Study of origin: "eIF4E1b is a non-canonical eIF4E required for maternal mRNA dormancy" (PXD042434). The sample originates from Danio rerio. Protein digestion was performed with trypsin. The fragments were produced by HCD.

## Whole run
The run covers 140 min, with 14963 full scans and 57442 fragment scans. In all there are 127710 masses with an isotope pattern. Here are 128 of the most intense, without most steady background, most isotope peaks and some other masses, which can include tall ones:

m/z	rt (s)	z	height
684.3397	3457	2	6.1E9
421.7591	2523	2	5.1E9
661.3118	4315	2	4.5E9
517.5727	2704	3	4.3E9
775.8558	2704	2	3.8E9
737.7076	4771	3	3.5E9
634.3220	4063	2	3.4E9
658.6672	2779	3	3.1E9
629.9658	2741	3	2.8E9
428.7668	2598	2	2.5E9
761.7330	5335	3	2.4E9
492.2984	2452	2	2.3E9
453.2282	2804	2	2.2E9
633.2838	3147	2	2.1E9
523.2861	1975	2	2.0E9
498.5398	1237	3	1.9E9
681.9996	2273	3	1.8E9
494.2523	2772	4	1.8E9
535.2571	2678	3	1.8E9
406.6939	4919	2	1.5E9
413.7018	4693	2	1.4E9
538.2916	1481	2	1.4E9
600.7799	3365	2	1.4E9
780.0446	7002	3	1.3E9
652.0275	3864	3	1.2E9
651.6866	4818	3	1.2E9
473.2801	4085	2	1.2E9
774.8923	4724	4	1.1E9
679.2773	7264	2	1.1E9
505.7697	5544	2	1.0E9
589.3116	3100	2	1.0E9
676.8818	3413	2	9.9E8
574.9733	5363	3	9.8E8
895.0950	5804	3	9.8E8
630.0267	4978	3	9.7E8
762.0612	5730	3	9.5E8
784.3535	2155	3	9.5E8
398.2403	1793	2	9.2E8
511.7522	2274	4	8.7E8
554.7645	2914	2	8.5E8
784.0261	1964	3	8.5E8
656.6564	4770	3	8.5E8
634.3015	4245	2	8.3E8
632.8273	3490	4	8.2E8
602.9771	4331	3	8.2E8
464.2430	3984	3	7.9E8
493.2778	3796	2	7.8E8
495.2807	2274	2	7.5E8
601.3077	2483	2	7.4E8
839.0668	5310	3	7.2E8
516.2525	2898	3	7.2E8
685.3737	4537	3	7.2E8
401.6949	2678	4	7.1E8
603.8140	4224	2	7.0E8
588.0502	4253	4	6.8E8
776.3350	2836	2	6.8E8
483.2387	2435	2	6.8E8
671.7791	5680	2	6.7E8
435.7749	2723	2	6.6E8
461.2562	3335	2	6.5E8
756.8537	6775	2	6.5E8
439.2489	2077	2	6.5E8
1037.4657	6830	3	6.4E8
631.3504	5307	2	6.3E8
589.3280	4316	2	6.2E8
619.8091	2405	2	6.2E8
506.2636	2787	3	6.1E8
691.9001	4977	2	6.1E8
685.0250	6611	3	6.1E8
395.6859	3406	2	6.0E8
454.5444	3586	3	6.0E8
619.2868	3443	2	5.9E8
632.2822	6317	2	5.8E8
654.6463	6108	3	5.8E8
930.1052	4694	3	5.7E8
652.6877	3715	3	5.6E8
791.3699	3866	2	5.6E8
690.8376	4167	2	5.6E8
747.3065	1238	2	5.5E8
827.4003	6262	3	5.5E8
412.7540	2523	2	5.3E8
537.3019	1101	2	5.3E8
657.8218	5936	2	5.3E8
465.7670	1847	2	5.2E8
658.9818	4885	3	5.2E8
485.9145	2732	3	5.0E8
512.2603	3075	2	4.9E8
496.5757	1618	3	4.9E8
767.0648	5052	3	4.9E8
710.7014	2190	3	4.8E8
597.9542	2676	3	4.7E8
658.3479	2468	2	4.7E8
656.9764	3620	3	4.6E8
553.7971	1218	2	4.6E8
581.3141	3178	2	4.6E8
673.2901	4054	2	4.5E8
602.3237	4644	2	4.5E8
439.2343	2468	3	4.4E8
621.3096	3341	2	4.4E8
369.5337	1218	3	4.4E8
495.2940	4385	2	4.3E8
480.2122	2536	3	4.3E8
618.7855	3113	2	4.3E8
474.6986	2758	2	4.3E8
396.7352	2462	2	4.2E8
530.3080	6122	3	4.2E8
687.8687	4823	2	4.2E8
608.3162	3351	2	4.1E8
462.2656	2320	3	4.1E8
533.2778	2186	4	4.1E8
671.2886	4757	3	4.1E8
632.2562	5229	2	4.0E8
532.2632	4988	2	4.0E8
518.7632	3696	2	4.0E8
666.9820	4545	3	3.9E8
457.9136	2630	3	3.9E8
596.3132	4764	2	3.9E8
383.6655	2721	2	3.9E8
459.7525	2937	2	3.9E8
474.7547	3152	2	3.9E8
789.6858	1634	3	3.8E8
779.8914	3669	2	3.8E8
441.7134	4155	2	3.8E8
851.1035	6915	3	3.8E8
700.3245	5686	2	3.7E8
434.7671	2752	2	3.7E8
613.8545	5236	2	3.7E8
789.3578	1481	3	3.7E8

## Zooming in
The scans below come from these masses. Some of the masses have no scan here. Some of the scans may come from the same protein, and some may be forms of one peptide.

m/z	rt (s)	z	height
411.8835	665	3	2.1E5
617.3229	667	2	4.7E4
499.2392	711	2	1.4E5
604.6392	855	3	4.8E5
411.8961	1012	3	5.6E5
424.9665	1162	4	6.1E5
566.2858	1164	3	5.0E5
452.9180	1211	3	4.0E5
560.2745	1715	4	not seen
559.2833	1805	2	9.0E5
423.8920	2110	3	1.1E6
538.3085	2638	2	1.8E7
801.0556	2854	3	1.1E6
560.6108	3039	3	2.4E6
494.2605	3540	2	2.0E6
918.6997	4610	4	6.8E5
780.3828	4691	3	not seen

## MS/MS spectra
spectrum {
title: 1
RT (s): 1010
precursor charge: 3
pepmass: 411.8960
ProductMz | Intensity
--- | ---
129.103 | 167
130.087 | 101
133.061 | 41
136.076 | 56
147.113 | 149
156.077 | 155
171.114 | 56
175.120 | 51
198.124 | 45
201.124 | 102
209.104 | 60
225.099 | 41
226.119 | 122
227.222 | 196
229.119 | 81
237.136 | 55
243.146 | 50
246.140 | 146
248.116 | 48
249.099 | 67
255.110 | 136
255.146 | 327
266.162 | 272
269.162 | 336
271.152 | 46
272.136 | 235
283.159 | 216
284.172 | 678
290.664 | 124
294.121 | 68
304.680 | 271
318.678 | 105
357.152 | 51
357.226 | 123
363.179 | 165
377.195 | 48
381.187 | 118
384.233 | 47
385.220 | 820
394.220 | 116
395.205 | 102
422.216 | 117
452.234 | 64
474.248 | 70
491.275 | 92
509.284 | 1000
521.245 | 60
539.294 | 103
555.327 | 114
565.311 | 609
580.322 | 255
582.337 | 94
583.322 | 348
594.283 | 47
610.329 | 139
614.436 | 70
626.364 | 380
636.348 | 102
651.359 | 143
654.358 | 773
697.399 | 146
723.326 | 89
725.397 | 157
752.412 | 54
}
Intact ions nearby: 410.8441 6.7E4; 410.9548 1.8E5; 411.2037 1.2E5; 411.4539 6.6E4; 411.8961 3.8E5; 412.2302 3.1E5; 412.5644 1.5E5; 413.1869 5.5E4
Assignments: 129.10 (y(1)-H2O); 130.09 (y(1)-NH3); 147.11 (y(1)); 198.12 (int PQ-CO); 226.12 (int PQ); 255.11 (b(2)-NH3); 255.15 (y(4)^2); 266.16 (y(2)-H2O); 272.14 (b(2)); 283.16 (b(5)-H2O^2); 284.17 (y(2)); 290.66 (y(5)^2); 318.68 (b(6)-H2O^2); 357.23 (a(3)); 363.18 (int PQH); 385.22 (b(3)); 394.22 (y(3)-H2O); 395.21 (y(3)-NH3); 491.28 (y(4)-H2O); 509.28 (y(4)); 555.33 (a(5)); 565.31 (b(5)-H2O); 580.32 (y(5)); 583.32 (b(5)); 626.36 (a(6)); 636.35 (b(6)-H2O); 651.36 (y(6)); 654.36 (b(6)); 697.40 (a(7)); 725.40 (b(7)); 752.41 (y(7))
Interpretation: DRLPTAAPQHK [0.99]
Source protein: Protein PRRC2C (prrc2c, A0ACD6B7S9)

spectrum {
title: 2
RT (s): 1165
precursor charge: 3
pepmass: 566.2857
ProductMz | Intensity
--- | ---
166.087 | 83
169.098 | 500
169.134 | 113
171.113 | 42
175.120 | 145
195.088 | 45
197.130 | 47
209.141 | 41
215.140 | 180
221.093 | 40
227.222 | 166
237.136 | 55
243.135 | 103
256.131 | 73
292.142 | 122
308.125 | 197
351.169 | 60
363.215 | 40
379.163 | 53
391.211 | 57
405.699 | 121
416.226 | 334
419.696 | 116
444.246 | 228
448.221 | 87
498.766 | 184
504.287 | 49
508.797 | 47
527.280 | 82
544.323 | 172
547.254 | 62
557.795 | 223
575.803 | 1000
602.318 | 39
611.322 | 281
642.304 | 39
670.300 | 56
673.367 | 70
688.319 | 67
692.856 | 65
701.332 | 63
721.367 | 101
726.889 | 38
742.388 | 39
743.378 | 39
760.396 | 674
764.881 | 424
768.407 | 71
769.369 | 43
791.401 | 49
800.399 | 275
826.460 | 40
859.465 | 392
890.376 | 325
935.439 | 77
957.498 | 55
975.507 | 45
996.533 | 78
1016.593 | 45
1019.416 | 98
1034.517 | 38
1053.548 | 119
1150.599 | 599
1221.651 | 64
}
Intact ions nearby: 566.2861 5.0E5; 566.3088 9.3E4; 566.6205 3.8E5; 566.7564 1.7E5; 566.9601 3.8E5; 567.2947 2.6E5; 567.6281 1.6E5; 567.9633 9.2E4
Assignments: 169.10 (b(2)); 175.12 (y(1)); 195.09 (int GH); 209.14 (int HV-CO); 221.09 (int GY); 237.14 (int HV); 256.13 (b(3)); 292.14 (int PGH); 308.13 (int SGY); 379.16 (int ASGY); 391.21 (int PGHV); 416.23 (y(4)); 419.70 (b(9)^2); 444.25 (int VSEK); 498.77 (y(9)^2); 527.28 (y(10)^2); 544.32 (y(5)); 547.25 (b(6)); 575.80 (y(11)^2); 602.32 (y(12)-H2O^2); 611.32 (y(12)^2); 673.37 (y(6)); 692.86 (y(13)^2); 701.33 (b(8)); 721.37 (y(14)^2); 742.39 (y(7)-H2O); 743.38 (y(7)-NH3); 760.40 (y(7)); 764.88 (y(15)^2); 791.40 (y(16)-H2O^2); 800.40 (y(16)^2); 859.47 (y(8)); 996.53 (y(9)); 1053.55 (y(10)); 1150.60 (y(11)); 1221.65 (y(12))
Interpretation: PASGYAPGHVSEKPGSR [0.99]
Source protein: Protein PRRC2C (prrc2c, A0ACD6B7S9)

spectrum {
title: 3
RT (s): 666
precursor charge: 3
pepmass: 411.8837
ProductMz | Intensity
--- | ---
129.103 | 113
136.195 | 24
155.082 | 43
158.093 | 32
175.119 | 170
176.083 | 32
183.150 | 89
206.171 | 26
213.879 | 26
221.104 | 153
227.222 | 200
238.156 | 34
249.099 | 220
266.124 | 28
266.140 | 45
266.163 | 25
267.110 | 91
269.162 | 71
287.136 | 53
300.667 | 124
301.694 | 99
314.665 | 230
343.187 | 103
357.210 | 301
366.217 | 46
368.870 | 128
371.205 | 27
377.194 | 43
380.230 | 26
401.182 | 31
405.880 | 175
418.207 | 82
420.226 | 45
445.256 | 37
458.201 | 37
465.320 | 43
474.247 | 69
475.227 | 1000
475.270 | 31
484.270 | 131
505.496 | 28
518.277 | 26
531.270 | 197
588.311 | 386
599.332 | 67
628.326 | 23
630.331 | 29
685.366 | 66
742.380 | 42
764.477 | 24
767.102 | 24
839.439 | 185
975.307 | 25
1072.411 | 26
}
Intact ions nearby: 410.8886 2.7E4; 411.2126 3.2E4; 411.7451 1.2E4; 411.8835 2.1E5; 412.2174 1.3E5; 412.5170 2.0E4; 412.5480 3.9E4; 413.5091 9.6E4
Assignments: 155.08 (int PG); 158.09 (y(1)-NH3); 175.12 (y(1)); 249.10 (b(2)-H2O); 266.14 (b(5)-H2O^2); 266.16 (int HK); 267.11 (b(2)); 287.14 (y(2)-NH3); 314.67 (b(6)-H2O^2); 343.19 (y(6)^2); 368.87 (y(10)^3); 371.21 (b(7)-H2O^2); 377.19 (b(3)-H2O); 380.23 (int KPGP); 401.18 (y(3)-NH3); 405.88 (precursor-H2O^3); 418.21 (y(3)); 420.23 (y(8)^2); 458.20 (y(4)-NH3); 474.25 (b(4)-H2O); 475.23 (y(4)); 475.27 (y(9)-H2O^2); 484.27 (y(9)^2); 531.27 (b(5)-H2O); 588.31 (y(5)); 628.33 (b(6)-H2O); 685.37 (y(6)); 742.38 (y(7)); 839.44 (y(8))
Interpretation: EHKPGPIGNER [0.99]
Source protein: a variant or close relative of Protein PRRC2C (prrc2c, A0ACD6B7S9)

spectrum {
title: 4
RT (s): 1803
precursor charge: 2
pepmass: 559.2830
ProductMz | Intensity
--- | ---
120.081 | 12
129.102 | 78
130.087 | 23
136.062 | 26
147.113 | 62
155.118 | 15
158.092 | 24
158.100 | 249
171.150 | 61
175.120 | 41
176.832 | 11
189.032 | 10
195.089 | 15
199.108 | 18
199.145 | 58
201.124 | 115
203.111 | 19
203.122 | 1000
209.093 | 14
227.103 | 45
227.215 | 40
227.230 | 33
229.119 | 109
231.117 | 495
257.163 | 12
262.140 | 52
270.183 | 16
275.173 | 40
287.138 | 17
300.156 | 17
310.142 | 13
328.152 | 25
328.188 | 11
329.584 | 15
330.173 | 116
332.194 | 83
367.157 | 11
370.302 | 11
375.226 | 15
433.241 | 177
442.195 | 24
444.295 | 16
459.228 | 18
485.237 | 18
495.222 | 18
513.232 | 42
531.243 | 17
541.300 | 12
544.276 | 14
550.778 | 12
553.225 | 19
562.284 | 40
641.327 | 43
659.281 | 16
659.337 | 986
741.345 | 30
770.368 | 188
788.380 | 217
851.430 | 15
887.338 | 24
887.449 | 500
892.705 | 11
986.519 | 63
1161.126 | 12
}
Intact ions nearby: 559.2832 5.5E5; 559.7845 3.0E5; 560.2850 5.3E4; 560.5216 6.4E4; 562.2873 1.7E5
Assignments: 129.10 (y(1)-H2O); 130.09 (y(1)-NH3); 147.11 (y(1)); 171.15 (int VV-CO); 199.11 (int EP-CO); 199.15 (int VV); 201.12 (y(2)-NH3); 203.12 (a(2)); 209.09 (int EP-H2O); 227.10 (int EP); 229.12 (int VE); 231.12 (b(2)); 257.16 (y(3)-H2O); 275.17 (y(3)); 287.14 (int TGGA); 310.14 (int PET-H2O); 328.15 (int PET); 328.19 (int VVE); 330.17 (y(7)^2); 332.19 (y(4)); 433.24 (y(5)); 442.20 (int PETGG); 459.23 (b(4)); 513.23 (int PETGGA); 544.28 (y(6)-H2O); 562.28 (y(6)); 641.33 (y(7)-H2O); 659.34 (y(7)); 770.37 (y(8)-H2O); 788.38 (y(8)); 887.45 (y(9)); 986.52 (y(10))
Interpretation: MVVEPETGGAK [0.99]
Source protein: Protein PRRC2C (prrc2c, A0ACD6B7S9)

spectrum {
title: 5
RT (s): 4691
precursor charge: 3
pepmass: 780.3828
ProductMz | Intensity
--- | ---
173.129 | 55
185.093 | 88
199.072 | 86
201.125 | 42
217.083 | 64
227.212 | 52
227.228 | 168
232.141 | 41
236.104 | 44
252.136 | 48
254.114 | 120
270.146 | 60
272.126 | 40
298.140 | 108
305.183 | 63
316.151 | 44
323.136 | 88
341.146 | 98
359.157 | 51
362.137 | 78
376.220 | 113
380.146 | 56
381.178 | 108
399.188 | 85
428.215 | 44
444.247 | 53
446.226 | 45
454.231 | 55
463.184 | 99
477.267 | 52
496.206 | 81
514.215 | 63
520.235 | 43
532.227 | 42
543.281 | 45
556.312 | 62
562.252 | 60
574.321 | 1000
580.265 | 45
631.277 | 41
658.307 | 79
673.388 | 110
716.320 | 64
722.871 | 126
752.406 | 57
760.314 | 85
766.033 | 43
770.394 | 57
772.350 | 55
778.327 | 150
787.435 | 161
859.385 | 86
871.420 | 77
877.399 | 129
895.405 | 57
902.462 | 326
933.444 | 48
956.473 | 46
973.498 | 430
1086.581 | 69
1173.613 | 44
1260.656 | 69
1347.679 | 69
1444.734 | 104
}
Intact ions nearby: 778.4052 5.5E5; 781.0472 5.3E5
Assignments: 173.13 (int VT-CO); 185.09 (int PS); 199.07 (b(2)-H2O); 201.13 (int VT); 217.08 (b(2)); 252.14 (int PTA-H2O); 254.11 (int PSS-H2O); 270.15 (int PTA); 272.13 (int PSS); 298.14 (b(3)-H2O); 305.18 (y(3)); 316.15 (b(3)); 359.16 (int PSSS); 362.14 (int TDY-H2O); 376.22 (y(4)); 380.15 (int TDY); 399.19 (b(4)-H2O); 428.22 (int PTAGT); 477.27 (y(5)); 514.22 (b(5)-H2O); 532.23 (b(5)); 543.28 (int PSSSLA); 556.31 (y(6)-H2O); 574.32 (y(6)); 673.39 (y(7)); 722.87 (y(15)^2); 778.33 (b(7)-H2O); 787.44 (y(8)); 877.40 (b(8)-H2O); 895.41 (b(8)); 902.46 (y(9)); 956.47 (y(10)-NH3); 973.50 (y(10)); 1086.58 (y(11)); 1173.61 (y(12)); 1260.66 (y(13)); 1347.68 (y(14)); 1444.73 (y(15))
Interpretation: ESVTDYTVPSSSLADNVPTAGTK [0.99]
Source protein: Protein PRRC2C (prrc2c, A0ACD6B7S9)

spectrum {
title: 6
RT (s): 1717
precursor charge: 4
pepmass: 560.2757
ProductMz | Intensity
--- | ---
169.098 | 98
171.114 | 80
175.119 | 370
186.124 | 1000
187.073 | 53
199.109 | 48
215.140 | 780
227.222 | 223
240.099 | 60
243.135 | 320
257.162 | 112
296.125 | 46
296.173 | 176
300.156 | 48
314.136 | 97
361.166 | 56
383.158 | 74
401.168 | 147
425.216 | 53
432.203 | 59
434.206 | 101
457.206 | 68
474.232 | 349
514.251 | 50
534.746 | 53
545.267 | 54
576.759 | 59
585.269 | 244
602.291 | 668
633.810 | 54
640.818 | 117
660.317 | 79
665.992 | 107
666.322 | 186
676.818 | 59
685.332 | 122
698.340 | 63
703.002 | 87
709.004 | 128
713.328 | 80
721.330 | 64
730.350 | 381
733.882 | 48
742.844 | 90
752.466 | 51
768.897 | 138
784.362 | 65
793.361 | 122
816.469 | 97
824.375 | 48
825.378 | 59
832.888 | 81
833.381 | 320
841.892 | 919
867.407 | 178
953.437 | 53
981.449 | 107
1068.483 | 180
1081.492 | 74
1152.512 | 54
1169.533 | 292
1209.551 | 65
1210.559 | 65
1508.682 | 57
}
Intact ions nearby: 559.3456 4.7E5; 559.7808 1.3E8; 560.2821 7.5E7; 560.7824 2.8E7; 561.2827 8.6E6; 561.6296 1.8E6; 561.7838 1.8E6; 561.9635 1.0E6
Assignments: 169.10 (int AP); 171.11 (int PT-CO); 175.12 (y(1)); 186.12 (int GK); 187.07 (int EG); 199.11 (int PT); 215.14 (a(2)); 243.14 (b(2)); 257.16 (int AGK); 296.13 (int PTD-H2O); 300.16 (b(3)); 314.14 (int PTD); 401.17 (int PTDS); 434.21 (y(8)^2); 457.21 (y(4)-NH3); 474.23 (y(4)); 514.25 (int PTDSI); 534.75 (y(10)^2); 545.27 (y(5)); 576.76 (y(11)-NH3^2); 585.27 (y(11)^2); 602.29 (y(6)); 665.99 (y(20)^3); 666.32 (y(20)^3 isotope); 676.82 (y(13)-NH3^2); 685.33 (y(13)^2); 709.00 (y(21)^3); 713.33 (y(7)-NH3); 730.35 (y(7)); 742.84 (y(14)^2); 784.36 (y(15)-H2O^2); 793.36 (y(15)^2); 832.89 (y(16)-H2O^2); 833.38 (y(16)-NH3^2); 841.89 (y(16)^2); 867.41 (y(8)); 981.45 (y(9)); 1068.48 (y(10)); 1152.51 (y(11)-NH3); 1169.53 (y(11))
Interpretation: IEGAGKPTDSITSNHQGAPSDR [0.99]
Source protein: Protein PRRC2C (prrc2c, A0ACD6B7S9)

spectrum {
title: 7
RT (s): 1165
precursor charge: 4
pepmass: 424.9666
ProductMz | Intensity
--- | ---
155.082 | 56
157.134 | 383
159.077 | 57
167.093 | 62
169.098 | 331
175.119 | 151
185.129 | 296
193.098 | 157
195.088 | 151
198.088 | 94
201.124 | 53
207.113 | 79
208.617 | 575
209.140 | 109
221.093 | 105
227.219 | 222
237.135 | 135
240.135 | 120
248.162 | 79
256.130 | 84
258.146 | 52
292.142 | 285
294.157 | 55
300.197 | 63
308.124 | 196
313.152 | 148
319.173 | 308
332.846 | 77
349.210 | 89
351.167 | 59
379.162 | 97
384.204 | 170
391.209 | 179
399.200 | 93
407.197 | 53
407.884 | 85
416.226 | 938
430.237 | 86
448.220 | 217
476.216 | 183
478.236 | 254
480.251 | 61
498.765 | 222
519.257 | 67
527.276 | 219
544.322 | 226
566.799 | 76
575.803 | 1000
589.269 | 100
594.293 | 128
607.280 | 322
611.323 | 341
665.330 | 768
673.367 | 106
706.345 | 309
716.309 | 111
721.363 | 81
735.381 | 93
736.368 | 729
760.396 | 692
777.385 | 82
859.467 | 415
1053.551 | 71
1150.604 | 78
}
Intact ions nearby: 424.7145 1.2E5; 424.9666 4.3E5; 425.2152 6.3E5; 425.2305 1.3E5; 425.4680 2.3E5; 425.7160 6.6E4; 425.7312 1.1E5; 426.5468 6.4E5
The same neutral mass as scan 2, in a different charge state and at about the same time. The peaks in common include scan 2's y(8), y(9)^2, y(10), y(10)^2, y(11), y(11)^2, y(12)^2 and y(14)^2.
Assignments: 155.08 (int PG); 159.08 (int AS); 167.09 (int GH-CO); 169.10 (b(2)); 175.12 (y(1)); 193.10 (int GY-CO); 195.09 (int GH); 208.62 (y(4)^2); 209.14 (int HV-CO); 221.09 (int GY); 237.14 (int HV); 240.14 (int EK-H2O); 256.13 (b(3)); 258.15 (int EK); 292.14 (int PGH); 294.16 (int GHV); 308.12 (int SGY); 313.15 (b(4)); 319.17 (y(3)); 332.85 (y(9)^3); 379.16 (int ASGY); 384.20 (y(11)^3); 391.21 (int PGHV); 399.20 (y(4)-NH3); 407.88 (y(12)^3); 416.23 (y(4)); 430.24 (y(8)^2); 448.22 (a(5)); 476.22 (b(5)); 498.77 (y(9)^2); 527.28 (y(10)^2); 544.32 (y(5)); 566.80 (y(11)-H2O^2); 575.80 (y(11)^2); 611.32 (y(12)^2); 673.37 (y(6)); 721.36 (y(14)^2); 760.40 (y(7)); 859.47 (y(8)); 1053.55 (y(10)); 1150.60 (y(11))
Interpretation: PASGYAPGHVSEKPGSR [0.99]
Source protein: Protein PRRC2C (prrc2c, A0ACD6B7S9)

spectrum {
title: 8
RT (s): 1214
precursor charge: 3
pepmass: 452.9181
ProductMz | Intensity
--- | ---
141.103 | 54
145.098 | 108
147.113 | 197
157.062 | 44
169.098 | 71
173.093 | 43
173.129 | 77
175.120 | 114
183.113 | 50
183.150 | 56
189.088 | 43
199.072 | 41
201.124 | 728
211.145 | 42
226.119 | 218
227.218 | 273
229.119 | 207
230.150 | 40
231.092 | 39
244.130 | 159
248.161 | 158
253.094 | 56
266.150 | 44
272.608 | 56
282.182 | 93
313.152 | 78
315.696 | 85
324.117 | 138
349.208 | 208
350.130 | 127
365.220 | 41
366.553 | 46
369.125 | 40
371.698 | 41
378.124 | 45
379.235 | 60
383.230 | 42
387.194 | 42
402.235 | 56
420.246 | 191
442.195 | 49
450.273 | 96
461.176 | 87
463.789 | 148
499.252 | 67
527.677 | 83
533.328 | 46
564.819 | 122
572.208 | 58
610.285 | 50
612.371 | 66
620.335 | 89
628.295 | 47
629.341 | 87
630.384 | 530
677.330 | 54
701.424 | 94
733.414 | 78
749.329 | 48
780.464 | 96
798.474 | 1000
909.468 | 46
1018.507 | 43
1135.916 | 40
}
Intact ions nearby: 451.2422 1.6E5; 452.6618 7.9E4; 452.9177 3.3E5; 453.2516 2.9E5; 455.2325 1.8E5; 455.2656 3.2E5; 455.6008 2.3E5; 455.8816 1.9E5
Assignments: 141.10 (int PA-CO); 145.10 (int AT-CO); 147.11 (y(1)); 169.10 (int PA); 173.09 (int AT); 183.15 (int PL-CO); 201.12 (a(2)); 211.15 (int PL); 229.12 (b(2)); 230.15 (y(2)-H2O); 244.13 (int DK); 248.16 (y(2)); 266.15 (int PAP); 282.18 (int APL); 315.70 (y(6)^2); 349.21 (y(3)); 379.24 (int PAPL); 383.23 (int PLAT); 402.24 (y(4)-H2O); 420.25 (y(4)); 450.27 (int PAPLA); 463.79 (y(9)^2); 533.33 (y(5)); 564.82 (y(11)^2); 612.37 (y(6)-H2O); 620.34 (y(12)-H2O^2); 629.34 (y(12)^2); 630.38 (y(6)); 701.42 (y(7)); 780.46 (y(8)-H2O); 798.47 (y(8))
Interpretation: VESDKPAPLATTK [0.99]
Source protein: Protein PRRC2C (prrc2c, A0ACD6B7S9)

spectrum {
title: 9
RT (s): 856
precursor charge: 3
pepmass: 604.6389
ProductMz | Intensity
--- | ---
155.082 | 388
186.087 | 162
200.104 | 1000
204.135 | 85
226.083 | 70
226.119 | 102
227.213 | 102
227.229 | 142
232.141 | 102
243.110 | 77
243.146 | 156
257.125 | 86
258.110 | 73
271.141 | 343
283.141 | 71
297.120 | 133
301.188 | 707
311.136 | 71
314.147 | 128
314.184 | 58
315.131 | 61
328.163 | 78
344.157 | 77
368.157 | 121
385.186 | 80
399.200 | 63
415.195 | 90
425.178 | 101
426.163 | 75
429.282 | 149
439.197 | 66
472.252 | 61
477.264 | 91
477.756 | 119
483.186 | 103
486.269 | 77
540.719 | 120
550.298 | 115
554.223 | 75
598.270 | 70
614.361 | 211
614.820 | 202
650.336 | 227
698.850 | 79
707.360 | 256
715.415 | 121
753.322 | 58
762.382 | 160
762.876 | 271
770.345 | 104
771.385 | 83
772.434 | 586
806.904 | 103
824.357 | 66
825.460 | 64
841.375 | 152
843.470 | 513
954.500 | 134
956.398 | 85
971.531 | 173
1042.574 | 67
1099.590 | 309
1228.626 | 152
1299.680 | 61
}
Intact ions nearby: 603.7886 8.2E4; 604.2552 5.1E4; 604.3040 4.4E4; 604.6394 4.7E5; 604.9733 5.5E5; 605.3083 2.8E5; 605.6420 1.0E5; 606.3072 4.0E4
Assignments: 155.08 (int PG); 186.09 (int NA); 200.10 (b(3)); 204.14 (y(2)); 243.11 (int QN); 243.15 (a(4)); 257.13 (int GAQ); 258.11 (int AEG); 271.14 (b(4)); 297.12 (int NAE-H2O); 301.19 (y(3)); 314.15 (int AQN); 314.18 (int GQK); 315.13 (int NAE); 328.16 (int GAQA); 344.16 (int GTGQ); 385.19 (int AAQN); 399.20 (b(5)); 429.28 (y(4)); 477.26 (y(10)-H2O^2); 477.76 (y(10)-NH3^2); 486.27 (y(10)^2); 550.30 (y(12)^2); 614.36 (y(6)); 614.82 (y(13)^2); 650.34 (y(14)^2); 698.85 (y(15)-NH3^2); 707.36 (y(15)^2); 715.42 (y(7)); 753.32 (b(9)-NH3); 762.38 (y(16)-H2O^2); 762.88 (y(16)-NH3^2); 770.35 (b(9)); 771.39 (y(16)^2); 772.43 (y(8)); 806.90 (y(17)^2); 824.36 (b(10)-NH3); 825.46 (y(9)-H2O); 841.38 (b(10)); 843.47 (y(9)); 954.50 (y(10)-NH3); 971.53 (y(10)); 1042.57 (y(11)); 1099.59 (y(12)); 1228.63 (y(13)); 1299.68 (y(14))
Interpretation: GAAAQNAEGAQAGTGQKPGK [0.99]
Source protein: Protein PRRC2C (prrc2c, A0ACD6B7S9)

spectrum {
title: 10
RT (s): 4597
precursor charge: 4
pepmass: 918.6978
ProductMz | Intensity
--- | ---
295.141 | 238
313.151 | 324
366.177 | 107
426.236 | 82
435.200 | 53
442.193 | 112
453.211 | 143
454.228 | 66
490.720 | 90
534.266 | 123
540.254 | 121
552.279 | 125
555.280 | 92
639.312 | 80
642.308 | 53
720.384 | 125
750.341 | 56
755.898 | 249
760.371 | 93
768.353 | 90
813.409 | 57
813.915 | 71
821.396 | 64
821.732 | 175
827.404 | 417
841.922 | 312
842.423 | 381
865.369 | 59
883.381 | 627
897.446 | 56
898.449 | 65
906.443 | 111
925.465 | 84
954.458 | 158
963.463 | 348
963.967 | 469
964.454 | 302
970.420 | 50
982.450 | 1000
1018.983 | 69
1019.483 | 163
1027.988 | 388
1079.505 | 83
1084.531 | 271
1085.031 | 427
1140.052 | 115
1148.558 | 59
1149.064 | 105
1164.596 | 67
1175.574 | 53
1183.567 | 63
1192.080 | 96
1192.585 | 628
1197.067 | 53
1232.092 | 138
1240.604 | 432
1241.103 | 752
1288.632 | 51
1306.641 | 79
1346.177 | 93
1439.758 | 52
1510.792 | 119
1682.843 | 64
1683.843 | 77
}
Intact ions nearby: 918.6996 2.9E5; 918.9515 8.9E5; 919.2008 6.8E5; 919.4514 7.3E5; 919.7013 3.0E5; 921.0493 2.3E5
Assignments: 295.14 (int PSQ-H2O); 313.15 (int PSQ); 366.18 (b(3)); 426.24 (int LPSQ); 435.20 (b(4)-H2O); 442.19 (b(8)^2); 453.21 (b(4)); 454.23 (y(4)); 534.27 (b(5)-H2O); 540.25 (b(10)^2); 552.28 (b(5)); 555.28 (int PSQLE); 639.31 (b(6)); 642.31 (y(6)); 720.38 (y(14)^2); 750.34 (b(7)-H2O); 755.90 (y(15)^2); 768.35 (b(7)); 813.41 (y(16)^2); 813.92 (y(16)^2 isotope); 827.40 (y(24)^3); 841.92 (y(17)^2); 842.42 (y(17)^2 isotope); 865.37 (b(8)-H2O); 883.38 (b(8)); 897.45 (y(26)^3); 906.44 (y(18)^2); 925.47 (y(9)); 954.46 (y(19)-H2O^2); 963.46 (y(19)^2); 963.97 (y(19)^2 isotope); 982.45 (b(9)); 1018.98 (y(20)-H2O^2); 1019.48 (y(20)-NH3^2); 1027.99 (y(20)^2); 1079.51 (b(10)); 1084.53 (y(21)^2); 1085.03 (y(21)^2 isotope); 1140.05 (y(22)-NH3^2); 1148.56 (y(22)^2); 1149.06 (y(22)^2 isotope); 1164.60 (a(11)); 1183.57 (y(23)-NH3^2); 1192.08 (y(23)^2); 1192.59 (b(11)); 1232.09 (y(24)-NH3^2); 1240.60 (y(24)^2); 1241.10 (y(24)^2 isotope); 1288.63 (y(25)-NH3^2); 1439.76 (y(14)); 1510.79 (y(15)); 1682.84 (y(17)); 1683.84 (y(17) isotope)
Interpretation: LDHSVSEDVPLPSQLENEGDAGTSIRPSVTSGYSK [0.99]
Source protein: Protein PRRC2C (prrc2c, A0ACD6B7S9)

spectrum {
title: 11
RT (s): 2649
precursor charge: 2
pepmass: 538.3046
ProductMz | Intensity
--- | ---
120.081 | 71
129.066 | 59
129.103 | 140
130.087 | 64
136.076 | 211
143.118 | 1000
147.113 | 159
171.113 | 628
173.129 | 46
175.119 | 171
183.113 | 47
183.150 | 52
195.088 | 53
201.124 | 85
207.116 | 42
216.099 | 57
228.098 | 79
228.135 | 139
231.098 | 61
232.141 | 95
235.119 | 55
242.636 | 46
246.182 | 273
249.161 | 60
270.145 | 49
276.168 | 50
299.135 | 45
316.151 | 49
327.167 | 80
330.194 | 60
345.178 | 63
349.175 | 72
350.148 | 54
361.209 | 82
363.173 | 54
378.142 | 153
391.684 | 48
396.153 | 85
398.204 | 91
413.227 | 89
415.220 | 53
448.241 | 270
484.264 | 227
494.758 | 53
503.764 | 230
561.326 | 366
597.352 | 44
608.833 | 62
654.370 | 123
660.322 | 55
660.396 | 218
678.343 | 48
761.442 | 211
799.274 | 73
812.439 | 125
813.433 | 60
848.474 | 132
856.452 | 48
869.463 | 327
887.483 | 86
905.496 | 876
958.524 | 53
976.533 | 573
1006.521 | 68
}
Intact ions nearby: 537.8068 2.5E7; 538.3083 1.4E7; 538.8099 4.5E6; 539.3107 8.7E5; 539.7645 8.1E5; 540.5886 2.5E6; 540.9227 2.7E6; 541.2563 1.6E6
Assignments: 129.07 (int AG); 129.10 (y(1)-H2O); 130.09 (y(1)-NH3); 143.12 (a(2)); 147.11 (y(1)); 171.11 (b(2)); 173.13 (int TV-CO); 183.11 (int TV-H2O); 201.12 (int TV); 216.10 (int AGS); 228.14 (b(3)); 246.18 (y(2)); 316.15 (int LSD); 345.18 (int GSTV); 361.21 (y(3)); 398.20 (b(5)-H2O); 415.22 (int VLSD); 448.24 (y(4)); 561.33 (y(5)); 660.40 (y(6)); 761.44 (y(7)); 848.47 (y(8)); 887.48 (y(9)-H2O); 905.50 (y(9)); 958.52 (y(10)-H2O); 976.53 (y(10))
Interpretation: VAGSTVLSDVK [0.99]
Source protein: Protein PRRC2C (prrc2c, A0ACD6B7S9)

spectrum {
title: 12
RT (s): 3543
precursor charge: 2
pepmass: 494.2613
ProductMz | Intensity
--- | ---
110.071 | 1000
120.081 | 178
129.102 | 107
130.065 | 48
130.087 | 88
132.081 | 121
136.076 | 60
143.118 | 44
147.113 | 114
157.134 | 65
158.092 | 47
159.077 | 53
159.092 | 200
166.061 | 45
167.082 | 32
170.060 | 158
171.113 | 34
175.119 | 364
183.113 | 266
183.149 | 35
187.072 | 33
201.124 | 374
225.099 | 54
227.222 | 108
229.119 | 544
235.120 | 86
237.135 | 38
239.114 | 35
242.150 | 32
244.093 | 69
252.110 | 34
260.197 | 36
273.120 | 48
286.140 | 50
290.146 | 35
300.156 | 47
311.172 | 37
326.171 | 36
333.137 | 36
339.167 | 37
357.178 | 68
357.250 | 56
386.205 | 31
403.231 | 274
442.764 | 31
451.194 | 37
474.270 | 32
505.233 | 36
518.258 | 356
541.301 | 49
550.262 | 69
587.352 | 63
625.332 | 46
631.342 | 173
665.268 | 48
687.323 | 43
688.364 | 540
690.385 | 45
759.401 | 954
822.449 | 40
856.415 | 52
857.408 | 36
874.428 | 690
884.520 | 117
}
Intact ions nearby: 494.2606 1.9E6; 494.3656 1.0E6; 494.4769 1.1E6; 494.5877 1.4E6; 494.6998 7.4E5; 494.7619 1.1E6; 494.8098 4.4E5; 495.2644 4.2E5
Assignments: 143.12 (int GL-CO); 158.09 (y(1)-NH3); 159.08 (int DA-CO); 171.11 (int GL); 175.12 (y(1)); 187.07 (int DA); 201.12 (a(2)); 229.12 (b(2)); 242.15 (int AGL); 244.09 (int DAG); 273.12 (y(2)-NH3); 286.14 (int GLD); 290.15 (y(2)); 300.16 (b(3)); 339.17 (b(4)-H2O); 357.18 (b(4)); 386.21 (y(3)-NH3); 403.23 (y(3)); 518.26 (y(4)); 631.34 (y(5)); 688.36 (y(6)); 759.40 (y(7)); 856.42 (y(8)-H2O); 857.41 (y(8)-NH3); 874.43 (y(8))
Interpretation: LDAGLDLDR [0.99]
Source protein: Protein PRRC2C (prrc2c, A0ACD6B7S9)

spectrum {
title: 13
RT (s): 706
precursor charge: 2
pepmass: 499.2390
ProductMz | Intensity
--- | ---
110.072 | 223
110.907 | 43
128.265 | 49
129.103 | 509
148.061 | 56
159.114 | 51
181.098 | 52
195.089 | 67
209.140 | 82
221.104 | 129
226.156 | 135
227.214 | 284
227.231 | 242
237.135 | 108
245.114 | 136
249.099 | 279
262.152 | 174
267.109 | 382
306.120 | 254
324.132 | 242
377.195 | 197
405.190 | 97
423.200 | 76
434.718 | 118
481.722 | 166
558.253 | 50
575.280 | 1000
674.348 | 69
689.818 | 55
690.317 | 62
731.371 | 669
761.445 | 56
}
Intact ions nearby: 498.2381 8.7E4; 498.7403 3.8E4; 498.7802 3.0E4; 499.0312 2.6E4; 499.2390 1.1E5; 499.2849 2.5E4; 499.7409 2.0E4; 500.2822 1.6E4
Assignments: 110.07 (imm H); 195.09 (int HG); 249.10 (b(2)-H2O); 262.15 (y(2)); 267.11 (b(2)); 306.12 (b(3)-H2O); 324.13 (b(3)); 405.19 (b(4)-H2O); 423.20 (b(4)); 434.72 (y(8)^2); 558.25 (y(5)-NH3); 575.28 (y(5)); 674.35 (y(6)); 731.37 (y(7))
Interpretation: EHGVPSESR [0.99]
Source protein: Protein PRRC2C (prrc2c, A0ACD6B7S9)

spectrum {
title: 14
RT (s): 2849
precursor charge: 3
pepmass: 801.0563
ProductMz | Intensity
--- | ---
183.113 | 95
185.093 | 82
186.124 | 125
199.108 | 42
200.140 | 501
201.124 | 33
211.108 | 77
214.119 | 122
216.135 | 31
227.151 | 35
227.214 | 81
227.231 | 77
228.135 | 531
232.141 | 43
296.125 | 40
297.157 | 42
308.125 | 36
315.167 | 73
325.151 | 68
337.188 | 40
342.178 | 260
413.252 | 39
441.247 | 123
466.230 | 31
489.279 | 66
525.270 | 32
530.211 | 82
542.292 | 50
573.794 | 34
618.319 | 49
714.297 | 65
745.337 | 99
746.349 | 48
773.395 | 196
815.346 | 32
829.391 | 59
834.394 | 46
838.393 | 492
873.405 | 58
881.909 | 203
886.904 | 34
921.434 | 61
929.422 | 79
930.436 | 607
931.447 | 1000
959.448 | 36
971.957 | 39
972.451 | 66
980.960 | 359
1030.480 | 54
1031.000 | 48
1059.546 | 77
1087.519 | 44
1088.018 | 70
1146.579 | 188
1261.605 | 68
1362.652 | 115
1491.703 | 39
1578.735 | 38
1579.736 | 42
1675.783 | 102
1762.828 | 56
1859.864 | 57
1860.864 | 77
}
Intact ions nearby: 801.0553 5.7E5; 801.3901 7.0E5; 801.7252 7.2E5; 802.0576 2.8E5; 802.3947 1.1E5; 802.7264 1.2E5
Assignments: 183.11 (int VT-H2O); 185.09 (int PS); 186.12 (int NV-CO); 199.11 (int TP); 200.14 (a(2)); 201.12 (int VT); 211.11 (b(2)-NH3); 214.12 (int NV); 216.14 (int SK); 228.14 (b(2)); 232.14 (y(2)); 297.16 (int NVT-H2O); 315.17 (int NVT); 325.15 (b(3)-NH3); 342.18 (b(3)); 413.25 (a(4)); 441.25 (b(4)); 466.23 (y(9)^2); 489.28 (y(5)); 525.27 (b(5)-NH3); 530.21 (int PSETD); 542.29 (b(5)); 573.79 (y(11)^2); 618.32 (y(6)); 746.35 (y(14)^2); 829.39 (y(16)-H2O^2); 834.39 (y(8)); 838.39 (y(16)^2); 881.91 (y(17)^2); 921.43 (y(18)-H2O^2); 930.44 (y(18)^2); 931.45 (y(9)); 971.96 (y(19)-H2O^2); 972.45 (y(19)-NH3^2); 980.96 (y(19)^2); 1059.55 (y(10)); 1087.52 (y(21)^2); 1088.02 (y(21)^2 isotope); 1146.58 (y(11)); 1261.61 (y(12)); 1362.65 (y(13)); 1491.70 (y(14)); 1578.74 (y(15)); 1579.74 (y(15) isotope); 1675.78 (y(16)); 1859.86 (y(18)); 1860.86 (y(18) isotope)
Interpretation: NLNVTPSPSETDSKPSEESGIGR [0.99]
Source protein: Protein PRRC2C (prrc2c, A0ACD6B7S9)

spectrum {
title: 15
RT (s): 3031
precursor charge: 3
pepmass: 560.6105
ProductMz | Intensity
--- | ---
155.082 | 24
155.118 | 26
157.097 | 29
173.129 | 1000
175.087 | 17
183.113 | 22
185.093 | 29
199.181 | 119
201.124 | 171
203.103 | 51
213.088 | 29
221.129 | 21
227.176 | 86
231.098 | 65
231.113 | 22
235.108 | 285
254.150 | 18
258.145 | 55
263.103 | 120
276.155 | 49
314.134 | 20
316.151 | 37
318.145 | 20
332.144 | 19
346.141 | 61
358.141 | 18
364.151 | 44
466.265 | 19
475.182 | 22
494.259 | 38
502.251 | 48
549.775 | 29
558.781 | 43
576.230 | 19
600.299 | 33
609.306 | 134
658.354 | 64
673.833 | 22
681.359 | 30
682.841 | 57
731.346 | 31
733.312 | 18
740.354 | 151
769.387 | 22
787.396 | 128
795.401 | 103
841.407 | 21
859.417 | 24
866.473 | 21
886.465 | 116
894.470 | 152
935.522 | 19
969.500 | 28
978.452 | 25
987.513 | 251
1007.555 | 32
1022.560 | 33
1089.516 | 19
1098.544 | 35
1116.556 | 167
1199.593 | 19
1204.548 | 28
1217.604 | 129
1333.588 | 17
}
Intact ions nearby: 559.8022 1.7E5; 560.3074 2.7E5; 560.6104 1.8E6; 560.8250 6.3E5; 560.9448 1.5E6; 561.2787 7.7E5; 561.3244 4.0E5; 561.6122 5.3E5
Assignments: 173.13 (a(2)); 183.11 (b(2)-H2O); 201.12 (b(2)); 203.10 (y(3)^2); 213.09 (int TE-H2O); 231.10 (int TE); 235.11 (int DF-CO); 258.15 (y(2)-H2O); 263.10 (int DF); 276.16 (y(2)); 314.13 (int TET-H2O); 316.15 (b(3)); 332.14 (int TET); 346.14 (int DFT-H2O); 364.15 (int DFT); 494.26 (y(8)^2); 502.25 (y(4)); 549.78 (y(9)-H2O^2); 558.78 (y(9)^2); 600.30 (y(10)-H2O^2); 609.31 (y(10)^2); 658.35 (y(5)); 673.83 (y(11)-H2O^2); 682.84 (y(11)^2); 731.35 (y(12)-H2O^2); 740.35 (y(12)^2); 769.39 (y(6)-H2O); 787.40 (y(6)); 886.47 (y(7)); 969.50 (y(8)-H2O); 987.51 (y(8)); 1098.54 (y(9)-H2O); 1116.56 (y(9)); 1199.59 (y(10)-H2O); 1217.60 (y(10))
Interpretation: TVDFTETVERPEEK [0.99]
Source protein: Protein PRRC2C (prrc2c, A0ACD6B7S9)

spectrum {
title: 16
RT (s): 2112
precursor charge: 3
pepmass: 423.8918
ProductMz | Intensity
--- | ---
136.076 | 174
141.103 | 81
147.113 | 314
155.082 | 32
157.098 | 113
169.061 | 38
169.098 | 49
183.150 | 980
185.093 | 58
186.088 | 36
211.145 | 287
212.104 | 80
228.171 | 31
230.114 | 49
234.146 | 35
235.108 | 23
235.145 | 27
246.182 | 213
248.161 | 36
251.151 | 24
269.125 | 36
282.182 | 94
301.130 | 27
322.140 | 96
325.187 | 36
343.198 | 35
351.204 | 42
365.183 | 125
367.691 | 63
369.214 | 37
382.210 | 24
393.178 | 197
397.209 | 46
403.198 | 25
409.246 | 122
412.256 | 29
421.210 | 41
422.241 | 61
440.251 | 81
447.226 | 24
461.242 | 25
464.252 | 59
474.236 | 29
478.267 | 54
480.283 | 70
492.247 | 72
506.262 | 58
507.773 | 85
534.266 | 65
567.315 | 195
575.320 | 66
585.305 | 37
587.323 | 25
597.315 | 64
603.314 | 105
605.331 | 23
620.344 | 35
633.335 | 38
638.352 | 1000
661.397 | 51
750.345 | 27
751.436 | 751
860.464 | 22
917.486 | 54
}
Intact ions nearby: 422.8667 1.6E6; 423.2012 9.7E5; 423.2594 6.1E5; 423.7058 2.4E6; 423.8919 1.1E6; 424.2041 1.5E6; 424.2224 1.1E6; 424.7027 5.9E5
Assignments: 136.08 (imm Y); 141.10 (a(2)); 147.11 (y(1)); 169.10 (b(2)); 234.15 (y(2)); 397.21 (y(3)); 507.77 (y(9)^2); 534.27 (y(4)); 633.34 (y(5)); 860.46 (y(7)); 917.49 (y(8))
Interpretation: APSPGNIVHYSK [0.90]
Source protein: Protein PRRC2C (prrc2c, A0ACD6B7S9)

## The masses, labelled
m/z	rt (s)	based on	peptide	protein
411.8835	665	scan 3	EHKPGPIGNER	a variant or close relative of prrc2c
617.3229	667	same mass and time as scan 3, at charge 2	EHKPGPIGNER	a variant or close relative of prrc2c
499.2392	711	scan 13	EHGVPSESR	prrc2c
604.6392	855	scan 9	GAAAQNAEGAQAGTGQKPGK	prrc2c
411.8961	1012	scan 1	DRLPTAAPQHK	prrc2c
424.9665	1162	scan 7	PASGYAPGHVSEKPGSR	prrc2c
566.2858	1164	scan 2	PASGYAPGHVSEKPGSR	prrc2c
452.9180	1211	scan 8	VESDKPAPLATTK	prrc2c
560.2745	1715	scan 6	IEGAGKPTDSITSNHQGAPSDR	prrc2c
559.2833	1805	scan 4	MVVEPETGGAK	prrc2c
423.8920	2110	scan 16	APSPGNIVHYSK	prrc2c
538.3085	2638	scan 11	VAGSTVLSDVK	prrc2c
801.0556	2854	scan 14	NLNVTPSPSETDSKPSEESGIGR	prrc2c
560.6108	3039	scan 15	TVDFTETVERPEEK	prrc2c
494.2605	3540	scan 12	LDAGLDLDR	prrc2c
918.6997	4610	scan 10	LDHSVSEDVPLPSQLENEGDAGTSIRPSVTSGYSK	prrc2c
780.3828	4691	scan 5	ESVTDYTVPSSSLADNVPTAGTK	prrc2c

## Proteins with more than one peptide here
- Scans 1, 2, 3, 4, 5, 6, 7, 8, 9, 10, 11, 12, 13, 14, 15 and 16: 15 peptides of Protein PRRC2C (prrc2c, A0ACD6B7S9) or of its close relatives.